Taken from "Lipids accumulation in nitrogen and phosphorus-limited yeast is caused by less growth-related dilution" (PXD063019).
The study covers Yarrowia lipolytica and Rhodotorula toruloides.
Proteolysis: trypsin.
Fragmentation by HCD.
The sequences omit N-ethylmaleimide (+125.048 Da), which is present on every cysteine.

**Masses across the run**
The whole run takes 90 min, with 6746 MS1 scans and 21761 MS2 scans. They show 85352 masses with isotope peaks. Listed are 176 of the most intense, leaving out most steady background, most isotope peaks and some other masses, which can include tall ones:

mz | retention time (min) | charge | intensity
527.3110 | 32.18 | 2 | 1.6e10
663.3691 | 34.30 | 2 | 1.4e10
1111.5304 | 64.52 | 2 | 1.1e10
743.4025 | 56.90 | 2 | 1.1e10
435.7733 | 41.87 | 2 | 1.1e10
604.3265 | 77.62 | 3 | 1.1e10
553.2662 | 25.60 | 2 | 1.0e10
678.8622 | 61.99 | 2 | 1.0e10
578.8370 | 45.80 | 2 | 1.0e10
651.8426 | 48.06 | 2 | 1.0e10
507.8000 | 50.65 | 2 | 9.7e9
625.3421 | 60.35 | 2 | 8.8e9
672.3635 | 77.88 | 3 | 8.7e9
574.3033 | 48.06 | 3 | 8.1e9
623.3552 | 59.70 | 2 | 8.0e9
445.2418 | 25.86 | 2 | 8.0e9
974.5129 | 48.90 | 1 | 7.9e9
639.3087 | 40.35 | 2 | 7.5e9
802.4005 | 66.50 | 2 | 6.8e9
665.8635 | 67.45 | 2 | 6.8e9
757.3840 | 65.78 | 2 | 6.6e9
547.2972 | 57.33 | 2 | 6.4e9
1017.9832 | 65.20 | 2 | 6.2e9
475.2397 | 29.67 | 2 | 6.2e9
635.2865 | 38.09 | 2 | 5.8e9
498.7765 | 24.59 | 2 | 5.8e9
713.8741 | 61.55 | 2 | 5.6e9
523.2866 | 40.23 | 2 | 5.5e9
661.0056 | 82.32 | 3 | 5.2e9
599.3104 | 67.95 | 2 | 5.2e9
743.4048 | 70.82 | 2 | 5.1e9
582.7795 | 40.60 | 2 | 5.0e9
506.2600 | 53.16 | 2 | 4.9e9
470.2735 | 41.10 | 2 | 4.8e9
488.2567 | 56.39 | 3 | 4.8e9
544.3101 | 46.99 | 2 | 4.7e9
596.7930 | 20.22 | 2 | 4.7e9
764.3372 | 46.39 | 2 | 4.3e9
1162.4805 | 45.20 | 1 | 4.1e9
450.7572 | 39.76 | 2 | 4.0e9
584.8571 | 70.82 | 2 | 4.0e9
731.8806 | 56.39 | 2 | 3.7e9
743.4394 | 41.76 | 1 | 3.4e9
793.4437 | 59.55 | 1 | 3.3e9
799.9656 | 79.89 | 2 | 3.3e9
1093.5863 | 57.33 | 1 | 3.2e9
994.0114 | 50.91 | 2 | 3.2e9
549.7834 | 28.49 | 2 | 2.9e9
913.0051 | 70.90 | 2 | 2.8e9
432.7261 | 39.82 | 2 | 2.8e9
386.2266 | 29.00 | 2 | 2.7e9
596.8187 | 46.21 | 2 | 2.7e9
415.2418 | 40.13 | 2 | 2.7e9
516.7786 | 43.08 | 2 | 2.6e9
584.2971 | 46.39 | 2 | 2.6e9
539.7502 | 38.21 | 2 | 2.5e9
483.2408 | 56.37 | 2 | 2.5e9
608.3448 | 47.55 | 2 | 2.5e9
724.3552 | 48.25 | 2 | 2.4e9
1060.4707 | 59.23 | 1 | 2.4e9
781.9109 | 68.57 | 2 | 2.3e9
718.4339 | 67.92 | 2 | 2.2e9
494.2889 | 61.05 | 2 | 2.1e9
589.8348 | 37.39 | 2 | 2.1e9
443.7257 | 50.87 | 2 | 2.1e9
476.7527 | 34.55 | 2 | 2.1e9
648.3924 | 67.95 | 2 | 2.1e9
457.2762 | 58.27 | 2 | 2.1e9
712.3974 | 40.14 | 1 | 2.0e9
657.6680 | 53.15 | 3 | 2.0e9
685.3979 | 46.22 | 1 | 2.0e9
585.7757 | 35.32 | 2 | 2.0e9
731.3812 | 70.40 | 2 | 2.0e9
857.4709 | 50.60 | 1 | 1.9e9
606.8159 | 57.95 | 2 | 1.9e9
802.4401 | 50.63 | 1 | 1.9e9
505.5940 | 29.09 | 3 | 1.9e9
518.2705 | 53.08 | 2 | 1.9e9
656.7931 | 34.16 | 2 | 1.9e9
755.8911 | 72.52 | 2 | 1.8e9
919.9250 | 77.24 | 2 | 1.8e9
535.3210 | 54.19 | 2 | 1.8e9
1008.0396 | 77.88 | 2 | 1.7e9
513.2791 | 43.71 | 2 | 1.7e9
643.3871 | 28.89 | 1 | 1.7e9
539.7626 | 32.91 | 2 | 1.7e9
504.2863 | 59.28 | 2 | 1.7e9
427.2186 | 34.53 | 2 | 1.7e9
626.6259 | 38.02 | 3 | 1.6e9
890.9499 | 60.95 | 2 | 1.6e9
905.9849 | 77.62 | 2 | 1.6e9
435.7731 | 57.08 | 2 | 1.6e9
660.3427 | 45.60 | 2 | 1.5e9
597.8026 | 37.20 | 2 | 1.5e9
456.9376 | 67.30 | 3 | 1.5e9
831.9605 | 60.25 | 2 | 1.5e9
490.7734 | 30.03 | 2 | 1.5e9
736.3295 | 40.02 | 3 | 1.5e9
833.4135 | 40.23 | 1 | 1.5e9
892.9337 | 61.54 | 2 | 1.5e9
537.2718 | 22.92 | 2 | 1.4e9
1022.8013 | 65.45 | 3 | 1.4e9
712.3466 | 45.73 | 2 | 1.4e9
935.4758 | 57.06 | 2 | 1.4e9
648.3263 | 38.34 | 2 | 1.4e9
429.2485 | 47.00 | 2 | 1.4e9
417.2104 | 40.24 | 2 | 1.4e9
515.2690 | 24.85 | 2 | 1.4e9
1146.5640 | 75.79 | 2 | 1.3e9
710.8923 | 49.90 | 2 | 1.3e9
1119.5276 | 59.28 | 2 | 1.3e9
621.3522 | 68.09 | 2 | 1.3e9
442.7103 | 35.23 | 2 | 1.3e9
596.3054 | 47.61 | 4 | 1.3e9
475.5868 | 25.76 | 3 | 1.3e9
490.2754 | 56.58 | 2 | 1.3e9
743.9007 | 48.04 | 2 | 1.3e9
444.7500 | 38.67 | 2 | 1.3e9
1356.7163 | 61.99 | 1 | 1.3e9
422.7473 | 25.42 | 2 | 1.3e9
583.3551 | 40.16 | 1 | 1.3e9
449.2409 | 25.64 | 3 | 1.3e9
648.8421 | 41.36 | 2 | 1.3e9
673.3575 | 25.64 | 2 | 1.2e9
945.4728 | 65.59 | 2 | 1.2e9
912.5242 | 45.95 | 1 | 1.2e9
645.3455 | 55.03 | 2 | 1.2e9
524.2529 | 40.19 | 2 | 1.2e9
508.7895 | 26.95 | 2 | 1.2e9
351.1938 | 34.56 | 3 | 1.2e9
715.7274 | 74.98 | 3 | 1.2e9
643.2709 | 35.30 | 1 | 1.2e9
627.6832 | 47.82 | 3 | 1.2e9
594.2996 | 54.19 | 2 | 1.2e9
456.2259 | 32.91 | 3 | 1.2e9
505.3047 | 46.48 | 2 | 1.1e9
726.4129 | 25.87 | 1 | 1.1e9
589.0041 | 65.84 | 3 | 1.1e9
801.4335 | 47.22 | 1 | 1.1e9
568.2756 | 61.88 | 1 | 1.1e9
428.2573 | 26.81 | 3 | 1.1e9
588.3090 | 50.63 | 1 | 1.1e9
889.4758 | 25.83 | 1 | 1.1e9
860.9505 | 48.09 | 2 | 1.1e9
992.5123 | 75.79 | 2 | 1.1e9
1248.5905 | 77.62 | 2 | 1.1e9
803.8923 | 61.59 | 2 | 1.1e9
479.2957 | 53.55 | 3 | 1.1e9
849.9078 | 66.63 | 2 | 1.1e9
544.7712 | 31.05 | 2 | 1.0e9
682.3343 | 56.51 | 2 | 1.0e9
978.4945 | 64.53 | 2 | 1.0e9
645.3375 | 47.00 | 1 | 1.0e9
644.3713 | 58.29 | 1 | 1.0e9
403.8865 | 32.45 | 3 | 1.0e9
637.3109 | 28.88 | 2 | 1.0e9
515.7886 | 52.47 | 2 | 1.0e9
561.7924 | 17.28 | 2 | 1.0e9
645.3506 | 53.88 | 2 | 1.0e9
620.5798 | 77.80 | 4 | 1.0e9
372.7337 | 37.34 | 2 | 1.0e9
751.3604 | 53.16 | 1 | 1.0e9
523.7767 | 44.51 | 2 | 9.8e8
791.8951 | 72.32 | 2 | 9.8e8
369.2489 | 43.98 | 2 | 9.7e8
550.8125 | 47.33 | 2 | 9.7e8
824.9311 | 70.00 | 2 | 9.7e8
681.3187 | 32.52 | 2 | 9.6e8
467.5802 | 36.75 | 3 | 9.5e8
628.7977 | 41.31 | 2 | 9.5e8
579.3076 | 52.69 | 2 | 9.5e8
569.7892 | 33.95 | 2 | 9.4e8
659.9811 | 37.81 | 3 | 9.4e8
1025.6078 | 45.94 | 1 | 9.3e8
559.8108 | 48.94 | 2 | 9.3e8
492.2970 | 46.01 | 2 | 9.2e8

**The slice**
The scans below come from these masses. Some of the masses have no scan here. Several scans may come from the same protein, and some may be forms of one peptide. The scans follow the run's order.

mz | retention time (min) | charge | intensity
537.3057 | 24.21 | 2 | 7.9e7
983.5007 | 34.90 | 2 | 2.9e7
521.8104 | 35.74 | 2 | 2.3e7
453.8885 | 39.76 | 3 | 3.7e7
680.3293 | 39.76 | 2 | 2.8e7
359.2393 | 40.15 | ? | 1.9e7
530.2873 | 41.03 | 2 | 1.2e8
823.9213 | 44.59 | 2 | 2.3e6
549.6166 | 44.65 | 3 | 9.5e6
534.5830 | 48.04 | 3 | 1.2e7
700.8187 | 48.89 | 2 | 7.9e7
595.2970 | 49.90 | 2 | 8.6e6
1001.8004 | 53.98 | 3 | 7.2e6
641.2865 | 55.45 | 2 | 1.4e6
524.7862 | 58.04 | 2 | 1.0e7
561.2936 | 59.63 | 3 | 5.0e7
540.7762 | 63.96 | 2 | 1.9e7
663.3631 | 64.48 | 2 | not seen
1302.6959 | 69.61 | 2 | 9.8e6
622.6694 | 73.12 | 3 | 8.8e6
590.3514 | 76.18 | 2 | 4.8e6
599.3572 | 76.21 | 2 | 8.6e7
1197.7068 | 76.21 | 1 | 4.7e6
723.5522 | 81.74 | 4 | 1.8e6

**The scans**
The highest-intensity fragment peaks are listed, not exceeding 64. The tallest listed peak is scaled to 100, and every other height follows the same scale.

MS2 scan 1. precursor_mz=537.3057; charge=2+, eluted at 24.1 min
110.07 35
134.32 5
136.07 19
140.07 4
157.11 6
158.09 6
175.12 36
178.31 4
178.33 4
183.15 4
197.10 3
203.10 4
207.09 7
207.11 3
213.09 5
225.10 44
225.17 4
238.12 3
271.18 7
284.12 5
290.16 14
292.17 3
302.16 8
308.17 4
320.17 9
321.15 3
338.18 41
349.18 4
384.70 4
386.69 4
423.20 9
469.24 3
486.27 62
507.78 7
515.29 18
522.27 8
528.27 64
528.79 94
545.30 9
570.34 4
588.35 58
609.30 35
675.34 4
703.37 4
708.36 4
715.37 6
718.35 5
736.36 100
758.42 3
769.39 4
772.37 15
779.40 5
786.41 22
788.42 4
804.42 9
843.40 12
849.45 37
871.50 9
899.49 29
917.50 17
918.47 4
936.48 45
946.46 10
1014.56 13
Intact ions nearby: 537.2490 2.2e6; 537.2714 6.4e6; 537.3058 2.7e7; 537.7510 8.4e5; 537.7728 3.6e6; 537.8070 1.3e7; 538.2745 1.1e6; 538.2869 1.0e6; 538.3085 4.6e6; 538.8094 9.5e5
Proposed peptides:
- RLTDQTALR 0.99
Source protein: Uncharacterized protein (FGENESH: predicted gene_1.60, A0A0K3C3Q0)
Annotation: 157.11 = y1-H2O; 158.09 = y1-NH3; 175.12 = y1; 271.18 = y2-NH3; 349.18 = b6-H2O 2+; 384.70 = b7-H2O 2+; 469.24 = b4-NH3; 486.27 = b4; 528.79 = precursor-NH3 2+; 570.34 = y5-H2O; 588.35 = y5; 703.37 = y6; 715.37 = b6; 758.42 = a7; 769.39 = b7-NH3; 786.41 = b7; 804.42 = y7; 871.50 = a8; 899.49 = b8; 917.50 = y8
Probable co-eluting peptide: HSIPTAEYR/2 at m/z 537.27, with 225.10 = b2; 338.18 = b3; 736.36 = b7; 849.45 = y7; 936.48 = y8

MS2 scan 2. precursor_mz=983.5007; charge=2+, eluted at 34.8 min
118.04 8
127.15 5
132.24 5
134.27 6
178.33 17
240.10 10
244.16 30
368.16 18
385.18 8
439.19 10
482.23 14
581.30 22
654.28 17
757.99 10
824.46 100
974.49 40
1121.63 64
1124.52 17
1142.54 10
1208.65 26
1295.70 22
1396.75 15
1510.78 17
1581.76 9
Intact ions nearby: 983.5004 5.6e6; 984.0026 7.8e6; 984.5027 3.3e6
Proposed peptides:
- QQQANTSSPSIPQQQVPK 0.90
Source protein: BY PROTMAP: gi|472583875|gb|EMS21491.1| ARID/BRIGHT DNA-binding domain containing protein [Rhodosporidium toruloides NP11] gi|647403639|emb|CDR49728.1| RHTO0S31e00254g1_1 [Rhodosporidium toruloides] (FGENESH: predicted gene_16.57, A0A0K3CRP0)
Annotation: 240.10 = b2-NH3; 244.16 = y2; 368.16 = b3-NH3; 385.18 = b3; 439.19 = b4-NH3; 482.23 = internal PQQQ; 581.30 = internal PQQQV; 654.28 = b6-NH3; 824.46 = y7; 974.49 = precursor-H2O 2+; 1121.63 = y10; 1124.52 = b11-H2O; 1142.54 = b11; 1208.65 = y11; 1295.70 = y12; 1396.75 = y13; 1510.78 = y14

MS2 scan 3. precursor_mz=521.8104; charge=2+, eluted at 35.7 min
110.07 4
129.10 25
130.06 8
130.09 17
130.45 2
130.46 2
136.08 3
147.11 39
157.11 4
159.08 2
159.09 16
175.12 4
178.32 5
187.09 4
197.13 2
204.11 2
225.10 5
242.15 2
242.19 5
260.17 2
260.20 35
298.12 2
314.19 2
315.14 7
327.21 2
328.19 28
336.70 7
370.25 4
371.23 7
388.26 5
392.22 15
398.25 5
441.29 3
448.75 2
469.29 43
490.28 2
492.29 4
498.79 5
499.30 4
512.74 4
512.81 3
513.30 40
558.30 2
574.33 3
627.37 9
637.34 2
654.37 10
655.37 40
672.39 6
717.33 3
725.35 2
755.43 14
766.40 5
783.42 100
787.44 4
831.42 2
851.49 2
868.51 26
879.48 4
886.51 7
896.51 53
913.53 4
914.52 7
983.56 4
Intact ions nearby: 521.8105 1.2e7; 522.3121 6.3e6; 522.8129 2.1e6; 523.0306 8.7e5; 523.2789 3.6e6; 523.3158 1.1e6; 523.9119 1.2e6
Proposed peptides:
- RVAAAWQLK 0.99
Source protein: Uncharacterized protein (FGENESH: predicted gene_1.60, A0A0K3C3Q0)
Annotation: 129.10 = y1-H2O; 130.09 = y1-NH3; 147.11 = y1; 159.09 = immonium W; 242.15 = internal QL; 242.19 = y2-H2O; 260.20 = y2; 315.14 = internal WQ; 327.21 = b3; 328.19 = b6 2+; 370.25 = y3-H2O; 371.23 = y3-NH3; 388.26 = y3; 392.22 = b7 2+; 398.25 = b4; 441.29 = a5; 448.75 = b8 2+; 469.29 = b5; 513.30 = precursor-NH3 2+; 574.33 = y4; 627.37 = a6; 655.37 = b6; 755.43 = a7; 766.40 = b7-NH3; 783.42 = b7; 787.44 = y7; 868.51 = a8; 879.48 = b8-NH3; 886.51 = y8; 896.51 = b8

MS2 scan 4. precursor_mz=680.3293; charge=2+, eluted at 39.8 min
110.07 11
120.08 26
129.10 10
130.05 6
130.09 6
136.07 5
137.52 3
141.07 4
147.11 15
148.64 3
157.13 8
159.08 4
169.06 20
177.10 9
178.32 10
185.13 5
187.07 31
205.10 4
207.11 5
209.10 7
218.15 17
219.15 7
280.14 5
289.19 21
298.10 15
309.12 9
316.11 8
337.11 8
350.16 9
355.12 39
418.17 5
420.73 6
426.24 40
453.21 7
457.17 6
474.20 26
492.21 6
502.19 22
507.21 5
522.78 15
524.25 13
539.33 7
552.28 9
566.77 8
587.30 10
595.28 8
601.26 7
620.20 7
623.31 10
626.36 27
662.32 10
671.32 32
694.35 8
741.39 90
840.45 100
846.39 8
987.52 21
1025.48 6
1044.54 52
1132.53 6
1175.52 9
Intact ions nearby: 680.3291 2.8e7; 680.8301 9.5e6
Proposed peptides:
- EGEGFVDSIHAAK 0.99
Source protein: Uncharacterized protein (AAT19DRAFT_14485, A0A2T0A7X6)
Annotation: 110.07 = immonium H; 120.08 = immonium F; 129.10 = y1-H2O; 130.09 = y1-NH3; 147.11 = y1; 159.08 = a2; 169.06 = b2-H2O; 177.10 = internal GF-CO; 187.07 = b2; 205.10 = internal GF; 209.10 = internal HA; 218.15 = y2; 280.14 = internal HAA; 289.19 = y3; 298.10 = b3-H2O; 316.11 = b3; 355.12 = b4-H2O; 420.73 = y8 2+; 426.24 = y4; 453.21 = internal DSIH; 502.19 = b5-H2O; 522.78 = y10 2+; 539.33 = y5; 587.30 = y11 2+; 601.26 = b6-H2O; 626.36 = y6; 671.32 = precursor-H2O 2+; 741.39 = y7; 840.45 = y8; 987.52 = y9; 1044.54 = y10

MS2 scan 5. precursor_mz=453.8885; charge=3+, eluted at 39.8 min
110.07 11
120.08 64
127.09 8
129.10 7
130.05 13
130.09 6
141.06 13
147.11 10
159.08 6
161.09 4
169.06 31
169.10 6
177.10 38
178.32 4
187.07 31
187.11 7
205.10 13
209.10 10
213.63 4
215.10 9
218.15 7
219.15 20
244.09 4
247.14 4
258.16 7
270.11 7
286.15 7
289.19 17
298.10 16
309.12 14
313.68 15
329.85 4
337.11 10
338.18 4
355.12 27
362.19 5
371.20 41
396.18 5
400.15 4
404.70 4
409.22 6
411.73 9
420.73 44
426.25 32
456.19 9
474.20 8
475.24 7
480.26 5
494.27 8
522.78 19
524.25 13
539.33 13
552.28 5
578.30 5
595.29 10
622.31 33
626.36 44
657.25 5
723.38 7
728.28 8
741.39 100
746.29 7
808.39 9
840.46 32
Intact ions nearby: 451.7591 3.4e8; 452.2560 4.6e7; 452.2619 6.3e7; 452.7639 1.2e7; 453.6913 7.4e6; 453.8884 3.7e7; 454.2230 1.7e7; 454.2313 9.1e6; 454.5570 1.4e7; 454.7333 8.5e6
Same neutral mass as scan 4, at another charge and at about the same time. Shared peaks include that scan's y3, y4, y5, y6, y7, y8, y8 2+ and y10 2+.
Proposed peptides:
- EGEGFVDSIHAAK 0.99
Source protein: Uncharacterized protein (AAT19DRAFT_14485, A0A2T0A7X6)
Annotation: 110.07 = immonium H; 120.08 = immonium F; 129.10 = y1-H2O; 130.09 = y1-NH3; 147.11 = y1; 159.08 = a2; 169.06 = b2-H2O; 177.10 = internal GF-CO; 187.07 = b2; 187.11 = internal VD-CO; 205.10 = internal GF; 209.10 = internal HA; 213.63 = y4 2+; 215.10 = internal VD; 218.15 = y2; 219.15 = internal FV-CO; 244.09 = internal GEG; 247.14 = internal FV; 289.19 = y3; 298.10 = b3-H2O; 313.68 = y6 2+; 338.18 = internal SIH; 355.12 = b4-H2O; 362.19 = y7-H2O 2+; 371.20 = y7 2+; 409.22 = y4-NH3; 411.73 = y8-H2O 2+; 420.73 = y8 2+; 426.25 = y4; 494.27 = y9 2+; 522.78 = y10 2+; 539.33 = y5; 578.30 = y11-H2O 2+; 626.36 = y6; 723.38 = y7-H2O; 741.39 = y7; 840.46 = y8

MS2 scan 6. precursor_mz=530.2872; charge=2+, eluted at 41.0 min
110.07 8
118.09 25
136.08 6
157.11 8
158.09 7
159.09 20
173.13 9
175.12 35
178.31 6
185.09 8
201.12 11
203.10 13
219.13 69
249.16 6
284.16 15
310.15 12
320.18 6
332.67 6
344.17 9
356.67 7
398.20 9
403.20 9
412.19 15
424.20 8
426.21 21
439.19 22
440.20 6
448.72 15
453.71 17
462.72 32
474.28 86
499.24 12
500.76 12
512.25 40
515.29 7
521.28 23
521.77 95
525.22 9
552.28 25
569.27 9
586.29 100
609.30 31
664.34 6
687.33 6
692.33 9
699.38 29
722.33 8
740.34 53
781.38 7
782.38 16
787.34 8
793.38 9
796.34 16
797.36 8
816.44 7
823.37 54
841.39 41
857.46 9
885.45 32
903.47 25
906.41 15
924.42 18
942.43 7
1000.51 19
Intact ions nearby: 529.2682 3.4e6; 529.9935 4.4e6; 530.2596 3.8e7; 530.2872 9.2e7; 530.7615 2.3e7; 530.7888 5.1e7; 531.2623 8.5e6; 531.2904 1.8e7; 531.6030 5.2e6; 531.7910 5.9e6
Proposed peptides:
- RSVQDLWR 0.99
Source protein: DNA topoisomerase 2 (FGENESH: predicted gene_6.11, A0A0K3CE66)
Annotation: 157.11 = y1-H2O; 158.09 = y1-NH3; 159.09 = immonium W; 175.12 = y1; 344.17 = y2-NH3; 474.28 = y3; 521.28 = precursor-H2O 2+; 521.77 = precursor-NH3 2+; 569.27 = b5-NH3; 586.29 = b5; 699.38 = b6; 816.44 = y6; 857.46 = a7; 885.45 = b7; 903.47 = y7

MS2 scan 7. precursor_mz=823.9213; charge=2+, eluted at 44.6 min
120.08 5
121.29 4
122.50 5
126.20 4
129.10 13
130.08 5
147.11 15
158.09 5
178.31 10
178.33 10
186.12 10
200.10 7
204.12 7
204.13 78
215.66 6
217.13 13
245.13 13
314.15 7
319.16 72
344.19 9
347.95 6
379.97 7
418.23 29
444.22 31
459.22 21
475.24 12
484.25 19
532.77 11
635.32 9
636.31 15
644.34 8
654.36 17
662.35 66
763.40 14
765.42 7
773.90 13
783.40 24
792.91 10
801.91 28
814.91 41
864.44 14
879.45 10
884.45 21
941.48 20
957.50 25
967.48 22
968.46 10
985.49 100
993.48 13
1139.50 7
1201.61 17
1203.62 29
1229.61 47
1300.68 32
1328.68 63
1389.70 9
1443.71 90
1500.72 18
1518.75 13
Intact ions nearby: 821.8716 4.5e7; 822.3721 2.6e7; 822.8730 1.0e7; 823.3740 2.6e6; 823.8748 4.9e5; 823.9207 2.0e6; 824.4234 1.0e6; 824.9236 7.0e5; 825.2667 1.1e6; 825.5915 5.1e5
Proposed peptides:
- TRGEPIETTPFVDGK 0.99
Source protein: BY PROTMAP: gi|472583875|gb|EMS21491.1| ARID/BRIGHT DNA-binding domain containing protein [Rhodosporidium toruloides NP11] gi|647403639|emb|CDR49728.1| RHTO0S31e00254g1_1 [Rhodosporidium toruloides] (FGENESH: predicted gene_16.57, A0A0K3CRP0)
Annotation: 120.08 = immonium F; 129.10 = y1-H2O; 130.08 = y1-NH3; 147.11 = y1; 186.12 = y2-H2O; 204.13 = y2; 217.13 = internal PF-CO; 245.13 = internal PF; 319.16 = y3; 344.19 = internal PFV; 418.23 = y4; 444.22 = b4; 459.22 = internal PFVD; 484.25 = b9-H2O 2+; 532.77 = b10-H2O 2+; 644.34 = y6-H2O; 654.36 = b6; 662.35 = y6; 763.40 = y7; 783.40 = b7; 814.91 = precursor-H2O 2+; 864.44 = y8; 884.45 = b8; 957.50 = a9; 967.48 = b9-H2O; 968.46 = b9-NH3; 985.49 = b9; 993.48 = y9; 1201.61 = a11; 1203.62 = y11; 1229.61 = b11; 1300.68 = a12; 1328.68 = b12; 1389.70 = y13; 1443.71 = b13; 1500.72 = b14

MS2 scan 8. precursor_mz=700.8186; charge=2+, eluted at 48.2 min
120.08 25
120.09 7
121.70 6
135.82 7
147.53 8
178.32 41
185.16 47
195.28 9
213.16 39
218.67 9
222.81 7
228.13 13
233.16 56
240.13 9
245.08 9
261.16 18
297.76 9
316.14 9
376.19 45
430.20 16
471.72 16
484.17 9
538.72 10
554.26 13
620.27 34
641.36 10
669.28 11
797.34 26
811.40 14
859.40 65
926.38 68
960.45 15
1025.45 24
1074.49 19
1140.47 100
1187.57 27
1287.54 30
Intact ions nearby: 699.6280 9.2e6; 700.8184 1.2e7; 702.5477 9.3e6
Proposed peptides:
- IFDVEQDESYR 0.99
Source protein: RHTO0S04e03180g1_1 (RHTO0S_04e03180g, A0A061ANW5)
Annotation: 120.08 = immonium F; 233.16 = a2; 245.08 = internal DE; 261.16 = b2; 376.19 = b3; 554.26 = y4; 669.28 = y5; 797.34 = y6; 926.38 = y7; 1025.45 = y8; 1140.47 = y9; 1287.54 = y10

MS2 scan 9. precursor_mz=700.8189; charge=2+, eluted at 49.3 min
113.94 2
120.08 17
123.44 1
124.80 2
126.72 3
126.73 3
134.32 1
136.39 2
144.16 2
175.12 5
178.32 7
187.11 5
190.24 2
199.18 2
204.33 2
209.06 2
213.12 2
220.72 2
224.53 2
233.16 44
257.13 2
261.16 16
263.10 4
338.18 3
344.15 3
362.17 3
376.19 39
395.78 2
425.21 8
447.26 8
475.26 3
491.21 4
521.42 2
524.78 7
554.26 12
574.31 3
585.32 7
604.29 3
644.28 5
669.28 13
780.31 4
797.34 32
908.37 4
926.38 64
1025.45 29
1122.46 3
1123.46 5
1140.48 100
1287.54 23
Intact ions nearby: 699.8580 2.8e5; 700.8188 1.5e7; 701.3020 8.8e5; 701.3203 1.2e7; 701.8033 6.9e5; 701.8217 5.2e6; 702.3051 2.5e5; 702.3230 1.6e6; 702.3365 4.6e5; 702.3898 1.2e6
The same precursor as scan 8. Shared peaks include that scan's b3, y4, y5, y6, y7, y8, y9 and y10.
Proposed peptides:
- IFDVEQDESYR 0.99
Source protein: RHTO0S04e03180g1_1 (RHTO0S_04e03180g, A0A061ANW5)
Annotation: 120.08 = immonium F; 175.12 = y1; 233.16 = a2; 261.16 = b2; 263.10 = internal FD; 338.18 = y2; 344.15 = internal DVE; 362.17 = internal FDV; 376.19 = b3; 425.21 = y3; 447.26 = a4; 475.26 = b4; 491.21 = internal FDVE; 554.26 = y4; 604.29 = b5; 644.28 = y10 2+; 669.28 = y5; 780.31 = y6-NH3; 797.34 = y6; 908.37 = y7-H2O; 926.38 = y7; 1025.45 = y8; 1122.46 = y9-H2O; 1123.46 = y9-NH3; 1140.48 = y9; 1287.54 = y10

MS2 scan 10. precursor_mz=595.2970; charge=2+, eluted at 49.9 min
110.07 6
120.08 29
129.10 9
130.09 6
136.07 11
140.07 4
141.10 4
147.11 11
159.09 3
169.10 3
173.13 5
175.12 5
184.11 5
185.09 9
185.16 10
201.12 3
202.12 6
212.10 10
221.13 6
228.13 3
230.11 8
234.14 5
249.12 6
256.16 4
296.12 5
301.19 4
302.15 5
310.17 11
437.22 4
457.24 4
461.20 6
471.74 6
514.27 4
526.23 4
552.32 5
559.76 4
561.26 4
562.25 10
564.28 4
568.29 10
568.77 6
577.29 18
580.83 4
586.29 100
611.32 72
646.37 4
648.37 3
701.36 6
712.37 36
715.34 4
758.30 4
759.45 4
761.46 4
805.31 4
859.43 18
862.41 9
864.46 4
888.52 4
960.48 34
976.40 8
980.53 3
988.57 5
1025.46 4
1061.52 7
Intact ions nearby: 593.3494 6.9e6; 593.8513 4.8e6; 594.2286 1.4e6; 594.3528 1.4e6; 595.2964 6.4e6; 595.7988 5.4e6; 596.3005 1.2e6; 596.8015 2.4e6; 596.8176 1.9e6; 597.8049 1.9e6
Proposed peptides:
- QTTFTPGFYK 0.99
Source protein: DNA topoisomerase 2 (FGENESH: predicted gene_6.11, A0A0K3CE66)
Annotation: 120.08 = immonium F; 129.10 = y1-H2O; 130.09 = y1-NH3; 136.07 = immonium Y; 147.11 = y1; 202.12 = a2; 212.10 = b2-H2O; 221.13 = internal TF-CO; 230.11 = b2; 249.12 = internal TF; 302.15 = internal PGF; 310.17 = y2; 457.24 = y3; 461.20 = b4-NH3; 471.74 = y8-H2O 2+; 514.27 = y4; 561.26 = b5-H2O; 562.25 = b5-NH3; 586.29 = precursor-H2O 2+; 611.32 = y5; 712.37 = y6; 715.34 = b7-H2O; 859.43 = y7; 862.41 = b8-H2O; 960.48 = y8; 1025.46 = b9-H2O; 1061.52 = y9

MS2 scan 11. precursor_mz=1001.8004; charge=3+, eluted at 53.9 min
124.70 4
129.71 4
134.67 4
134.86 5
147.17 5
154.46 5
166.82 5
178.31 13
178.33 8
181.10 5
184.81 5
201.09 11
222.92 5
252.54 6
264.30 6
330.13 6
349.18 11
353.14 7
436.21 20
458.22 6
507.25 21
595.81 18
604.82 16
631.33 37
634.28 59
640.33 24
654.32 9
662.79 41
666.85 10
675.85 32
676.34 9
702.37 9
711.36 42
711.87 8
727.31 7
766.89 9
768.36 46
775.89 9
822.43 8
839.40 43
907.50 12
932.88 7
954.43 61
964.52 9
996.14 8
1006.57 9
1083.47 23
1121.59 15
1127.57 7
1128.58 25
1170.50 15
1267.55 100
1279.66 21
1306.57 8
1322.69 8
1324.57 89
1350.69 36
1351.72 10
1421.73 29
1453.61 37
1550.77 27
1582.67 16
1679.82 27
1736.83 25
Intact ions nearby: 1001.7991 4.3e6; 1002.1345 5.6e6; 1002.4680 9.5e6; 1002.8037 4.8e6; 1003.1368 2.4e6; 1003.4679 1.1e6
Proposed peptides:
- TGLDAPRPVVDSAAAEEGPSEDAGGFASSSR 0.99
Source protein: AP-3 complex subunit delta (AAT19DRAFT_15799, A0A2T0A532)
Annotation: 201.09 = internal AE; 330.13 = internal AEE; 349.18 = y3; 436.21 = y4; 458.22 = b5; 507.25 = y5; 595.81 = b12-H2O 2+; 604.82 = b12 2+; 631.33 = b13-H2O 2+; 634.28 = y13 2+; 640.33 = b13 2+; 654.32 = y6; 662.79 = y14 2+; 666.85 = b14-H2O 2+; 675.85 = b14 2+; 702.37 = b15-H2O 2+; 711.36 = b15 2+; 727.31 = y15 2+; 766.89 = b16-H2O 2+; 768.36 = y8; 775.89 = b16 2+; 839.40 = y9; 907.50 = b9; 954.43 = y10; 1006.57 = b10; 1083.47 = y11; 1121.59 = b11; 1170.50 = y12; 1267.55 = y13; 1279.66 = b13; 1306.57 = y14-H2O; 1322.69 = a14; 1324.57 = y14; 1350.69 = b14; 1421.73 = b15; 1453.61 = y15; 1550.77 = b16; 1582.67 = y16; 1679.82 = b17; 1736.83 = b18

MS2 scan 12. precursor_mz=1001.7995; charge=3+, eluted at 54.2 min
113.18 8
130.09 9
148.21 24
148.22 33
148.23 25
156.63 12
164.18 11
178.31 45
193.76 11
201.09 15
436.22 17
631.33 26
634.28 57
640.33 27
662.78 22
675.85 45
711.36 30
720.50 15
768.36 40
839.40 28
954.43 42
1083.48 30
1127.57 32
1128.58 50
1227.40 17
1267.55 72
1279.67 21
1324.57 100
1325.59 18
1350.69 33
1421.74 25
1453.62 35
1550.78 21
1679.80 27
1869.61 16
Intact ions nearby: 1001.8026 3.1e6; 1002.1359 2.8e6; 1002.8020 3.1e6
Same precursor as scan 11 and at about the same time. The peaks in common include that scan's y9, y10, y11, y13, y13 2+, y14, y14 2+ and y15.
Proposed peptides:
- TGLDAPRPVVDSAAAEEGPSEDAGGFASSSR 0.90
Source protein: AP-3 complex subunit delta (AAT19DRAFT_15799, A0A2T0A532)
Annotation: 201.09 = internal AE; 436.22 = y4; 631.33 = b13-H2O 2+; 634.28 = y13 2+; 640.33 = b13 2+; 662.78 = y14 2+; 675.85 = b14 2+; 711.36 = y7; 768.36 = y8; 839.40 = y9; 954.43 = y10; 1083.48 = y11; 1267.55 = y13; 1279.67 = b13; 1324.57 = y14; 1350.69 = b14; 1421.74 = b15; 1453.62 = y15; 1550.78 = b16; 1679.80 = b17

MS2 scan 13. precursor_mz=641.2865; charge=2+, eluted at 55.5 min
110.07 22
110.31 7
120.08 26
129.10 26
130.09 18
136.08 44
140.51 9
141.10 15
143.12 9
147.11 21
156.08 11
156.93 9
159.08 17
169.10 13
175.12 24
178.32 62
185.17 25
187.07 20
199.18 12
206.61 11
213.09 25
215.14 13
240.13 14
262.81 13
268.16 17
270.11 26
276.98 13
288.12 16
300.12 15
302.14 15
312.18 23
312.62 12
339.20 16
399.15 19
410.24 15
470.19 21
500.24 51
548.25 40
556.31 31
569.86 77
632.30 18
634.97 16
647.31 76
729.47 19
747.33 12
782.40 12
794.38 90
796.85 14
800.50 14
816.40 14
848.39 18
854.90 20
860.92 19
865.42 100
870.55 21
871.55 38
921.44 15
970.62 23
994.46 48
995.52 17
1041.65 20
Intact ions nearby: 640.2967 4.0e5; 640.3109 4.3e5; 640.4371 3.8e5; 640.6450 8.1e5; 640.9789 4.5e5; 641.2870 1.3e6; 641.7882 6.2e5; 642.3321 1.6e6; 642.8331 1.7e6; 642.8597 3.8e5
Proposed peptides:
- DATEAFFGMHR 0.99
Source protein: RHTO0S03e08218g1_1 (RHTO0S_03e08218g, A0A061AL51)
Annotation: 110.07 = immonium H; 120.08 = immonium F; 159.08 = a2; 175.12 = y1; 187.07 = b2; 270.11 = b3-H2O; 288.12 = b3; 312.18 = y2; 399.15 = b4-H2O; 470.19 = b5-H2O; 500.24 = y4; 548.25 = y9 2+; 647.31 = y5; 794.38 = y6; 848.39 = y7-NH3; 865.42 = y7; 994.46 = y8

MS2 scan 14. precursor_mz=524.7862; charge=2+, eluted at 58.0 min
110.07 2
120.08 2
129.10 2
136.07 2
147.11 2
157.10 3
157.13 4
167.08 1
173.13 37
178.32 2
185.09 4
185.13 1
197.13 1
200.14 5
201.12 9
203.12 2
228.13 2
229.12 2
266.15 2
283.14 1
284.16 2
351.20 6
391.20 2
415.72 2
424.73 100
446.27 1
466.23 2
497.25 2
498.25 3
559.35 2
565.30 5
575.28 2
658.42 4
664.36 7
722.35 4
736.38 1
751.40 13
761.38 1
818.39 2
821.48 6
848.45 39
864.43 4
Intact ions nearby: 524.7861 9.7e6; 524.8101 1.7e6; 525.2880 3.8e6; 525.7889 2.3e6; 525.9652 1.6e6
Proposed peptides:
- SIPSVVDGFK 0.99
Source protein: DNA topoisomerase 2 (FGENESH: predicted gene_6.11, A0A0K3CE66)
Annotation: 120.08 = immonium F; 129.10 = y1-H2O; 147.11 = y1; 157.10 = internal PS-CO; 167.08 = internal PS-H2O; 173.13 = a2; 185.09 = internal PS; 201.12 = b2; 266.15 = internal PSV-H2O; 284.16 = internal PSV; 351.20 = y3; 415.72 = y8-H2O 2+; 424.73 = y8 2+; 466.23 = y4; 498.25 = internal PSVVD; 565.30 = y5; 664.36 = y6; 751.40 = y7; 848.45 = y8

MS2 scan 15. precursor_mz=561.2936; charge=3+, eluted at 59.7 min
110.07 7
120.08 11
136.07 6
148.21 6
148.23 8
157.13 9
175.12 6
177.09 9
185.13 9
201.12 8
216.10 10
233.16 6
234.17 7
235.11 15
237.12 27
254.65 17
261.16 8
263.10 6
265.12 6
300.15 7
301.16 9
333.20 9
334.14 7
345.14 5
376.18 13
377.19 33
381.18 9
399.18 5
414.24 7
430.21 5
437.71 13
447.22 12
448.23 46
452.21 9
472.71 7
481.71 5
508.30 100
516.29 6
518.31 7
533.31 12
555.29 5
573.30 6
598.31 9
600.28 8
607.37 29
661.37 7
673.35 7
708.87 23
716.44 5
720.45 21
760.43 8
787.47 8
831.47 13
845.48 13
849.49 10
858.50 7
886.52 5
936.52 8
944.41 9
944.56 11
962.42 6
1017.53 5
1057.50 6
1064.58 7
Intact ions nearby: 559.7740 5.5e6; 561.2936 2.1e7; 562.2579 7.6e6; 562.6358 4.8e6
Proposed peptides:
- QSVTAMTNELVPHVR 0.99
Source protein: BY PROTMAP: gi|472583875|gb|EMS21491.1| ARID/BRIGHT DNA-binding domain containing protein [Rhodosporidium toruloides NP11] gi|647403639|emb|CDR49728.1| RHTO0S31e00254g1_1 [Rhodosporidium toruloides] (FGENESH: predicted gene_16.57, A0A0K3CRP0)
Annotation: 110.07 = immonium H; 175.12 = y1; 216.10 = b2; 254.65 = y4 2+; 345.14 = internal TNE; 399.18 = b4-NH3; 508.30 = y4; 555.29 = precursor-H2O 3+; 598.31 = y10 2+; 600.28 = b6-H2O; 607.37 = y5; 720.45 = y6; 831.47 = y7-H2O; 849.49 = y7; 944.41 = b9-H2O; 962.42 = b9; 1057.50 = b10-H2O; 1064.58 = y9

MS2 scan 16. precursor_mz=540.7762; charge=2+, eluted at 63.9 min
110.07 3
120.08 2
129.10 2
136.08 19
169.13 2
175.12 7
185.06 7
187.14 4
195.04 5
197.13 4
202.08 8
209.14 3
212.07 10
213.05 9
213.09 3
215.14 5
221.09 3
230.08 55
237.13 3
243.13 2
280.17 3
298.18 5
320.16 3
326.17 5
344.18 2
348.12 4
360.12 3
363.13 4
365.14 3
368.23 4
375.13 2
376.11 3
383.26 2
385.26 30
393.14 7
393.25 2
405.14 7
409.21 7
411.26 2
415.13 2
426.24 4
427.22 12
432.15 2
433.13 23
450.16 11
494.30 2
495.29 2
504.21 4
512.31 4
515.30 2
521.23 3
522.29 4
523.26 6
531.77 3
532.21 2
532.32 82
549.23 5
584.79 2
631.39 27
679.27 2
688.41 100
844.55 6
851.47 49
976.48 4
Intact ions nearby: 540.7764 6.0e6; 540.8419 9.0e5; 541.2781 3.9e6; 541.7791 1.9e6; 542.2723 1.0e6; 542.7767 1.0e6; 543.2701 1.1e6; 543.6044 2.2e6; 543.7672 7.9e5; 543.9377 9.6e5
Proposed peptides:
- DNYGVFPLR 0.99
Source protein: DNA topoisomerase 2 (FGENESH: predicted gene_6.11, A0A0K3CE66)
Annotation: 120.08 = immonium F; 136.08 = immonium Y; 175.12 = y1; 202.08 = a2; 212.07 = b2-H2O; 213.05 = b2-NH3; 221.09 = internal YG; 230.08 = b2; 320.16 = internal YGV; 365.14 = a3; 368.23 = y3-NH3; 375.13 = b3-H2O; 376.11 = b3-NH3; 385.26 = y3; 393.14 = b3; 426.24 = y7 2+; 432.15 = b4-H2O; 433.13 = b4-NH3; 450.16 = b4; 515.30 = y4-NH3; 521.23 = a5; 531.77 = precursor-H2O 2+; 532.21 = b5-NH3; 532.32 = y4; 549.23 = b5; 631.39 = y5; 679.27 = b6-NH3; 688.41 = y6; 851.47 = y7

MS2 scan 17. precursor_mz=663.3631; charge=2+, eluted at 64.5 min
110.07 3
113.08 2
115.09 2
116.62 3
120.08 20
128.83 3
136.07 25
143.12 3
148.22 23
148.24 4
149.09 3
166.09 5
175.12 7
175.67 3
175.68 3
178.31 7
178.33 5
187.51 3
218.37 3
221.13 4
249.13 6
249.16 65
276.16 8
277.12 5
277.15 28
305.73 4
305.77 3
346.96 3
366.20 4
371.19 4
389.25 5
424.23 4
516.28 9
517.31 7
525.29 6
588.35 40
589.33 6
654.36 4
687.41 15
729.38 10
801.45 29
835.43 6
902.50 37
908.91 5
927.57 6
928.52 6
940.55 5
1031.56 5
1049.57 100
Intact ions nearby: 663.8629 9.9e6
Proposed peptides:
- YIFTNVAQITR 0.99
Source protein: DNA topoisomerase 2 (FGENESH: predicted gene_6.11, A0A0K3CE66)
Annotation: 120.08 = immonium F; 136.07 = immonium Y; 175.12 = y1; 249.16 = a2; 276.16 = y2; 277.15 = b2; 389.25 = y3; 516.28 = y9-H2O 2+; 517.31 = y4; 525.29 = y9 2+; 588.35 = y5; 654.36 = precursor-H2O 2+; 687.41 = y6; 801.45 = y7; 902.50 = y8; 1031.56 = y9-H2O; 1049.57 = y9

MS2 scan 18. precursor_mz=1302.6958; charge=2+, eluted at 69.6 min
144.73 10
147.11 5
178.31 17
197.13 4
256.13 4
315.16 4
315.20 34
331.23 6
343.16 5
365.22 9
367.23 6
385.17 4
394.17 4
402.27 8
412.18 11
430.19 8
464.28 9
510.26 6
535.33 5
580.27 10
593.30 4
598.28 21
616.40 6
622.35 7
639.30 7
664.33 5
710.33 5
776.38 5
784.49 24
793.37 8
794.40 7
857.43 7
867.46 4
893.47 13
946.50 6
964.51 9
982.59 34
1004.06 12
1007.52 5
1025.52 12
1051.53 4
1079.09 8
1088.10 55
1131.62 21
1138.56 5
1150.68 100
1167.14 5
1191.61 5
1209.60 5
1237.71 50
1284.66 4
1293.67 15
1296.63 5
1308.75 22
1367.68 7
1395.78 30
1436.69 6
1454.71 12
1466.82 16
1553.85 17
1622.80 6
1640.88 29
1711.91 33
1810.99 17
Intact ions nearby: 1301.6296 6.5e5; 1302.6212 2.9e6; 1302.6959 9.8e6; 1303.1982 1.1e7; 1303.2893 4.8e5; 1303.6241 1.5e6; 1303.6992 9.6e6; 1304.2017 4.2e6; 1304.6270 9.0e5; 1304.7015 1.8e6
Proposed peptides:
- EAAASPAPVVASSASASPAPTPATLAALK 0.99
Source protein: Pin2-interacting protein X1 (AAT19DRAFT_16518, A0A2T0A3K2)
Annotation: 147.11 = y1; 197.13 = internal PV; 256.13 = internal ASP; 315.16 = a4; 331.23 = y3; 343.16 = b4; 365.22 = internal PAPV; 367.23 = internal APVV; 402.27 = y4; 412.18 = b5-H2O; 430.19 = b5; 464.28 = internal PAPVV; 535.33 = internal PAPVVA; 580.27 = b7-H2O; 598.28 = b7; 616.40 = y6; 776.38 = b9-H2O; 784.49 = y8; 794.40 = b9; 893.47 = b10; 946.50 = b11-H2O; 964.51 = b11; 982.59 = y10; 1004.06 = y22 2+; 1051.53 = b12; 1079.09 = y24-H2O 2+; 1088.10 = y24 2+; 1131.62 = y25 2+; 1138.56 = b13; 1150.68 = y12; 1167.14 = y26 2+; 1191.61 = b14-H2O; 1209.60 = b14; 1237.71 = y13; 1293.67 = precursor-H2O 2+; 1296.63 = b15; 1308.75 = y14; 1367.68 = b16; 1395.78 = y15; 1436.69 = b17-H2O; 1454.71 = b17; 1466.82 = y16; 1553.85 = y17; 1622.80 = b19; 1640.88 = y18; 1711.91 = y19; 1810.99 = y20

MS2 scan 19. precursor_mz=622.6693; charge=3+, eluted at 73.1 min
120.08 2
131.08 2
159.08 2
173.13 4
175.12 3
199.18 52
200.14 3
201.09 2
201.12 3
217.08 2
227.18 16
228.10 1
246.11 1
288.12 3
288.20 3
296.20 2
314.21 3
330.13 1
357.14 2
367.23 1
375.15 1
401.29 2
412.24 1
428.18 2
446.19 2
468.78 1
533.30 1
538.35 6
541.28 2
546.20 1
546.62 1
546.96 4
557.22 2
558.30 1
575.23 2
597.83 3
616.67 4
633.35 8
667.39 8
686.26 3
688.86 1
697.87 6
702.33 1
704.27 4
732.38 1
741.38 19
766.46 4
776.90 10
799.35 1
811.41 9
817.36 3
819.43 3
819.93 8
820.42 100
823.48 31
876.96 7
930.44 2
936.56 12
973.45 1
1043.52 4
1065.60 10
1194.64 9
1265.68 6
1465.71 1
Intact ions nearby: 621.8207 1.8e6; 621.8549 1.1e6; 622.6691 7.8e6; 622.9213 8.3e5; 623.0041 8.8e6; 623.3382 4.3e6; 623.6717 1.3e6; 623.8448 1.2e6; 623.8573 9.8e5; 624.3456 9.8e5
Proposed peptides:
- LISASEAEEIGVEHLLR 0.99
Source protein: RHTO0S26e00892g1_1 (RHTO0S_26e00892g, A0A061BHF4)
Annotation: 131.08 = internal SA-CO; 159.08 = internal SA; 173.13 = internal IS-CO; 175.12 = y1; 199.18 = a2; 201.09 = internal EA; 201.12 = internal IS; 217.08 = internal SE; 227.18 = b2; 228.10 = internal SAS-H2O; 246.11 = internal SAS; 288.12 = internal ASE; 288.20 = y2; 296.20 = b3-H2O; 314.21 = b3; 330.13 = internal EAE; 367.23 = b4-H2O; 375.15 = internal SASE; 401.29 = y3; 412.24 = y7 2+; 468.78 = y8 2+; 533.30 = y9 2+; 538.35 = y4; 597.83 = y10 2+; 616.67 = precursor-H2O 3+; 633.35 = y11 2+; 667.39 = y5; 688.86 = y12-H2O 2+; 697.87 = y12 2+; 732.38 = y13-H2O 2+; 741.38 = y13 2+; 766.46 = y6; 776.90 = y14 2+; 811.41 = y15-H2O 2+; 820.42 = y15 2+; 823.48 = y7; 876.96 = y16 2+; 930.44 = b9; 936.56 = y8; 1043.52 = b10; 1065.60 = y9; 1194.64 = y10; 1265.68 = y11; 1465.71 = b14

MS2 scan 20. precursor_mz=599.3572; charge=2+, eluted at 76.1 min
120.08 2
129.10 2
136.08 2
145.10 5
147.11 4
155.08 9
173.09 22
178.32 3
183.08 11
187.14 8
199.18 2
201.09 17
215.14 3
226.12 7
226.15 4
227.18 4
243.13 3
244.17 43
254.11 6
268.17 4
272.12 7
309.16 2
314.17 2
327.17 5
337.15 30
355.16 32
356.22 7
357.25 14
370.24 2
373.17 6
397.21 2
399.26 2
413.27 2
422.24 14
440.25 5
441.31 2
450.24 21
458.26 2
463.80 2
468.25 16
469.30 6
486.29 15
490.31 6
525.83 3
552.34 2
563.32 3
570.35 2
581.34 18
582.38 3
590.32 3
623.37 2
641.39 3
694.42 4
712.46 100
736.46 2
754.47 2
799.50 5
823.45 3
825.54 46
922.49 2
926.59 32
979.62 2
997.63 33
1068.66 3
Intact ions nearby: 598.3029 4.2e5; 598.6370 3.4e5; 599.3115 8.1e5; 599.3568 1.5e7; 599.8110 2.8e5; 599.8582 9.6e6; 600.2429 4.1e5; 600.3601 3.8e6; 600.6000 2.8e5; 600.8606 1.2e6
Proposed peptides:
- EAATILLELPK 0.99
Source protein: Uncharacterized protein (FGENESH: predicted gene_1.60, A0A0K3C3Q0)
Annotation: 129.10 = y1-H2O; 147.11 = y1; 173.09 = a2; 183.08 = b2-H2O; 187.14 = internal TI-CO; 199.18 = internal IL-CO; 201.09 = b2; 215.14 = internal TI; 226.15 = y2-H2O; 227.18 = internal IL; 243.13 = internal LE; 244.17 = y2; 254.11 = b3-H2O; 272.12 = b3; 355.16 = b4-H2O; 356.22 = internal LLE; 357.25 = y3; 373.17 = b4; 399.26 = internal ATIL; 413.27 = y7 2+; 441.31 = internal TILL; 463.80 = y8 2+; 468.25 = b5-H2O; 469.30 = internal ILLE; 486.29 = y4; 490.31 = y9-H2O 2+; 525.83 = y10-H2O 2+; 712.46 = y6; 823.45 = b8-H2O; 825.54 = y7; 926.59 = y8; 979.62 = y9-H2O; 997.63 = y9; 1068.66 = y10

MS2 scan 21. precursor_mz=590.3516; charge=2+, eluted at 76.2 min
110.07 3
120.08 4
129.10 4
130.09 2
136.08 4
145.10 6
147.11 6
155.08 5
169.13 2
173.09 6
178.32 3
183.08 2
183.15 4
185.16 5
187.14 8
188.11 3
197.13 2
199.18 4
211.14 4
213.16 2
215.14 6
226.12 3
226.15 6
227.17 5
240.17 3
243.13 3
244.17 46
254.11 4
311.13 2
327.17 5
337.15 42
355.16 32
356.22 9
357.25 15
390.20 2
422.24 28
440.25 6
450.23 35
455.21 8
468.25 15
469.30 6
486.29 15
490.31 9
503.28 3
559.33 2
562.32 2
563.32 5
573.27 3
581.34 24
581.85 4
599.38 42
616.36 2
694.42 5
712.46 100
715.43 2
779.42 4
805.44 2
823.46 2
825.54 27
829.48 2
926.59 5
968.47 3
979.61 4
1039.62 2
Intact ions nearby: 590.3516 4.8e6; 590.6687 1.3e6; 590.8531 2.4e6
Proposed peptides:
- EAAT[Dehydrated]ILLELPK 0.35
- E[Dehydrated]AATILLELPK 0.30
Localization is not certain.
Source protein: Uncharacterized protein (FGENESH: predicted gene_1.60, A0A0K3C3Q0), if the peptide is right
Annotation under the best match: 129.10 = y1-H2O; 130.09 = y1-NH3; 147.11 = y1; 155.08 = internal AT[Dehydrated]; 169.13 = internal T[Dehydrated]I-CO; 173.09 = a2; 183.08 = b2-H2O; 183.15 = internal LP-CO; 197.13 = internal T[Dehydrated]I; 199.18 = internal IL-CO; 211.14 = internal LP; 215.14 = internal LE-CO; 226.12 = internal AAT[Dehydrated]; 226.15 = y2-H2O; 227.17 = internal IL; 243.13 = internal LE; 244.17 = y2; 254.11 = b3-H2O; 327.17 = a4; 337.15 = b4-H2O; 355.16 = b4; 356.22 = internal LLE; 357.25 = y3; 440.25 = a5; 450.23 = b5-H2O; 468.25 = b5; 469.30 = internal ILLE; 486.29 = y4; 490.31 = y9 2+; 563.32 = b6-H2O; 599.38 = y5; 712.46 = y6; 805.44 = b8-H2O; 823.46 = b8; 825.54 = y7; 979.61 = y9

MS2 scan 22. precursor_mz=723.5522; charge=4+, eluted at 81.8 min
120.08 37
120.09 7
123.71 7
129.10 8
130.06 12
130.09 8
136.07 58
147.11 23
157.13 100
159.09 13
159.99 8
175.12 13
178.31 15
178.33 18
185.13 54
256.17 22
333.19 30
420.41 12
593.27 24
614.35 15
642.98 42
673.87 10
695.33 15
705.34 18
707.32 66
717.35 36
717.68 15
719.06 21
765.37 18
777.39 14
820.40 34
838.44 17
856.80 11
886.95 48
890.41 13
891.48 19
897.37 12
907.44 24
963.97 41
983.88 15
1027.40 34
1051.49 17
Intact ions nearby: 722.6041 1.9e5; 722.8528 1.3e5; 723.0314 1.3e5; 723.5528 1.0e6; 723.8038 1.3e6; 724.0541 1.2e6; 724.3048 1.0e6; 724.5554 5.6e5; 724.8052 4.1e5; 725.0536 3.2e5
Proposed peptides: unassigned

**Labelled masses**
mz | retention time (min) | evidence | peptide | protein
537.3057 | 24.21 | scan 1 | RLTDQTALR | Uncharacterized protein (A0A0K3C3Q0)
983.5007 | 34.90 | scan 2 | QQQANTSSPSIPQQQVPK | BY PROTMAP: gi|472583875|gb|EMS21491.1| ARID/BRIGHT DNA-binding domain containing protein [Rhodosporidium toruloides NP11] gi|647403639|emb|CDR49728.1| RHTO0S31e00254g1_1 [Rhodosporidium toruloides] (A0A0K3CRP0)
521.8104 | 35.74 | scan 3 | RVAAAWQLK | Uncharacterized protein (A0A0K3C3Q0)
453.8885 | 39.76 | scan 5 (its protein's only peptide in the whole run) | EGEGFVDSIHAAK | Uncharacterized protein (A0A2T0A7X6) (rests on one peptide)
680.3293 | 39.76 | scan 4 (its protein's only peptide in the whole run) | EGEGFVDSIHAAK | Uncharacterized protein (A0A2T0A7X6) (rests on one peptide)
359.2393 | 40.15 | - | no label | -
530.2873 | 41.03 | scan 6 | RSVQDLWR | DNA topoisomerase 2 (A0A0K3CE66)
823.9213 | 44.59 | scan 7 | TRGEPIETTPFVDGK | BY PROTMAP: gi|472583875|gb|EMS21491.1| ARID/BRIGHT DNA-binding domain containing protein [Rhodosporidium toruloides NP11] gi|647403639|emb|CDR49728.1| RHTO0S31e00254g1_1 [Rhodosporidium toruloides] (A0A0K3CRP0)
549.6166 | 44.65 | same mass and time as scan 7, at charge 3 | TRGEPIETTPFVDGK | BY PROTMAP: gi|472583875|gb|EMS21491.1| ARID/BRIGHT DNA-binding domain containing protein [Rhodosporidium toruloides NP11] gi|647403639|emb|CDR49728.1| RHTO0S31e00254g1_1 [Rhodosporidium toruloides] (A0A0K3CRP0)
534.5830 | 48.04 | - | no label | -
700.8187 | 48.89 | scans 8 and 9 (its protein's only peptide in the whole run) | IFDVEQDESYR | RHTO0S04e03180g1_1 (A0A061ANW5) (rests on one peptide)
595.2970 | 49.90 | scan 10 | QTTFTPGFYK | DNA topoisomerase 2 (A0A0K3CE66)
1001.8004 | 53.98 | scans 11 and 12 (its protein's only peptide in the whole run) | TGLDAPRPVVDSAAAEEGPSEDAGGFASSSR | AP-3 complex subunit delta (A0A2T0A532) (rests on one peptide)
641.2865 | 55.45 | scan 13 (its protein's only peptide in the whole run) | DATEAFFGMHR | RHTO0S03e08218g1_1 (A0A061AL51) (rests on one peptide)
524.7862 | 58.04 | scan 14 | SIPSVVDGFK | DNA topoisomerase 2 (A0A0K3CE66)
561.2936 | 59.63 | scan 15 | QSVTAMTNELVPHVR | BY PROTMAP: gi|472583875|gb|EMS21491.1| ARID/BRIGHT DNA-binding domain containing protein [Rhodosporidium toruloides NP11] gi|647403639|emb|CDR49728.1| RHTO0S31e00254g1_1 [Rhodosporidium toruloides] (A0A0K3CRP0)
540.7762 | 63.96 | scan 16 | DNYGVFPLR | DNA topoisomerase 2 (A0A0K3CE66)
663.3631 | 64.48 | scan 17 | YIFTNVAQITR | DNA topoisomerase 2 (A0A0K3CE66)
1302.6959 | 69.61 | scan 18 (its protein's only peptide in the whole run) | EAAASPAPVVASSASASPAPTPATLAALK | Pin2-interacting protein X1 (A0A2T0A3K2) (rests on one peptide)
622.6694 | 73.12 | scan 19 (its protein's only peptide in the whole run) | LISASEAEEIGVEHLLR | RHTO0S26e00892g1_1 (A0A061BHF4) (rests on one peptide)
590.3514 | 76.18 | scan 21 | EAAT[Dehydrated]ILLELPK (only a guess) | Uncharacterized protein (A0A0K3C3Q0), if the peptide is right
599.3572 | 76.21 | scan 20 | EAATILLELPK | Uncharacterized protein (A0A0K3C3Q0)
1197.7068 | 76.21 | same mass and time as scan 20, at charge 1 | EAATILLELPK | Uncharacterized protein (A0A0K3C3Q0)
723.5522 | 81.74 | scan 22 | no label | -

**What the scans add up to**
- Scans 1, 3 and 20: 3 peptides of Uncharacterized protein (FGENESH: predicted gene_1.60, A0A0K3C3Q0). These scans cover residues 118-126, 284-292 and 909-919 of its 1420 residues. Scan 21 may belong here too.
- Scans 2, 7 and 15: 3 peptides of BY PROTMAP: gi|472583875|gb|EMS21491.1| ARID/BRIGHT DNA-binding domain containing protein [Rhodosporidium toruloides NP11] gi|647403639|emb|CDR49728.1| RHTO0S31e00254g1_1 [Rhodosporidium toruloides] (FGENESH: predicted gene_16.57, A0A0K3CRP0). These scans cover residues 430-444, 622-639 and 681-695 of its 1136 residues.
- Scans 6, 10, 14, 16 and 17: 5 peptides of DNA topoisomerase 2 (FGENESH: predicted gene_6.11, A0A0K3CE66). These scans cover residues 182-191, 625-633, 846-855, 937-947 and 1288-1295 of its 1591 residues.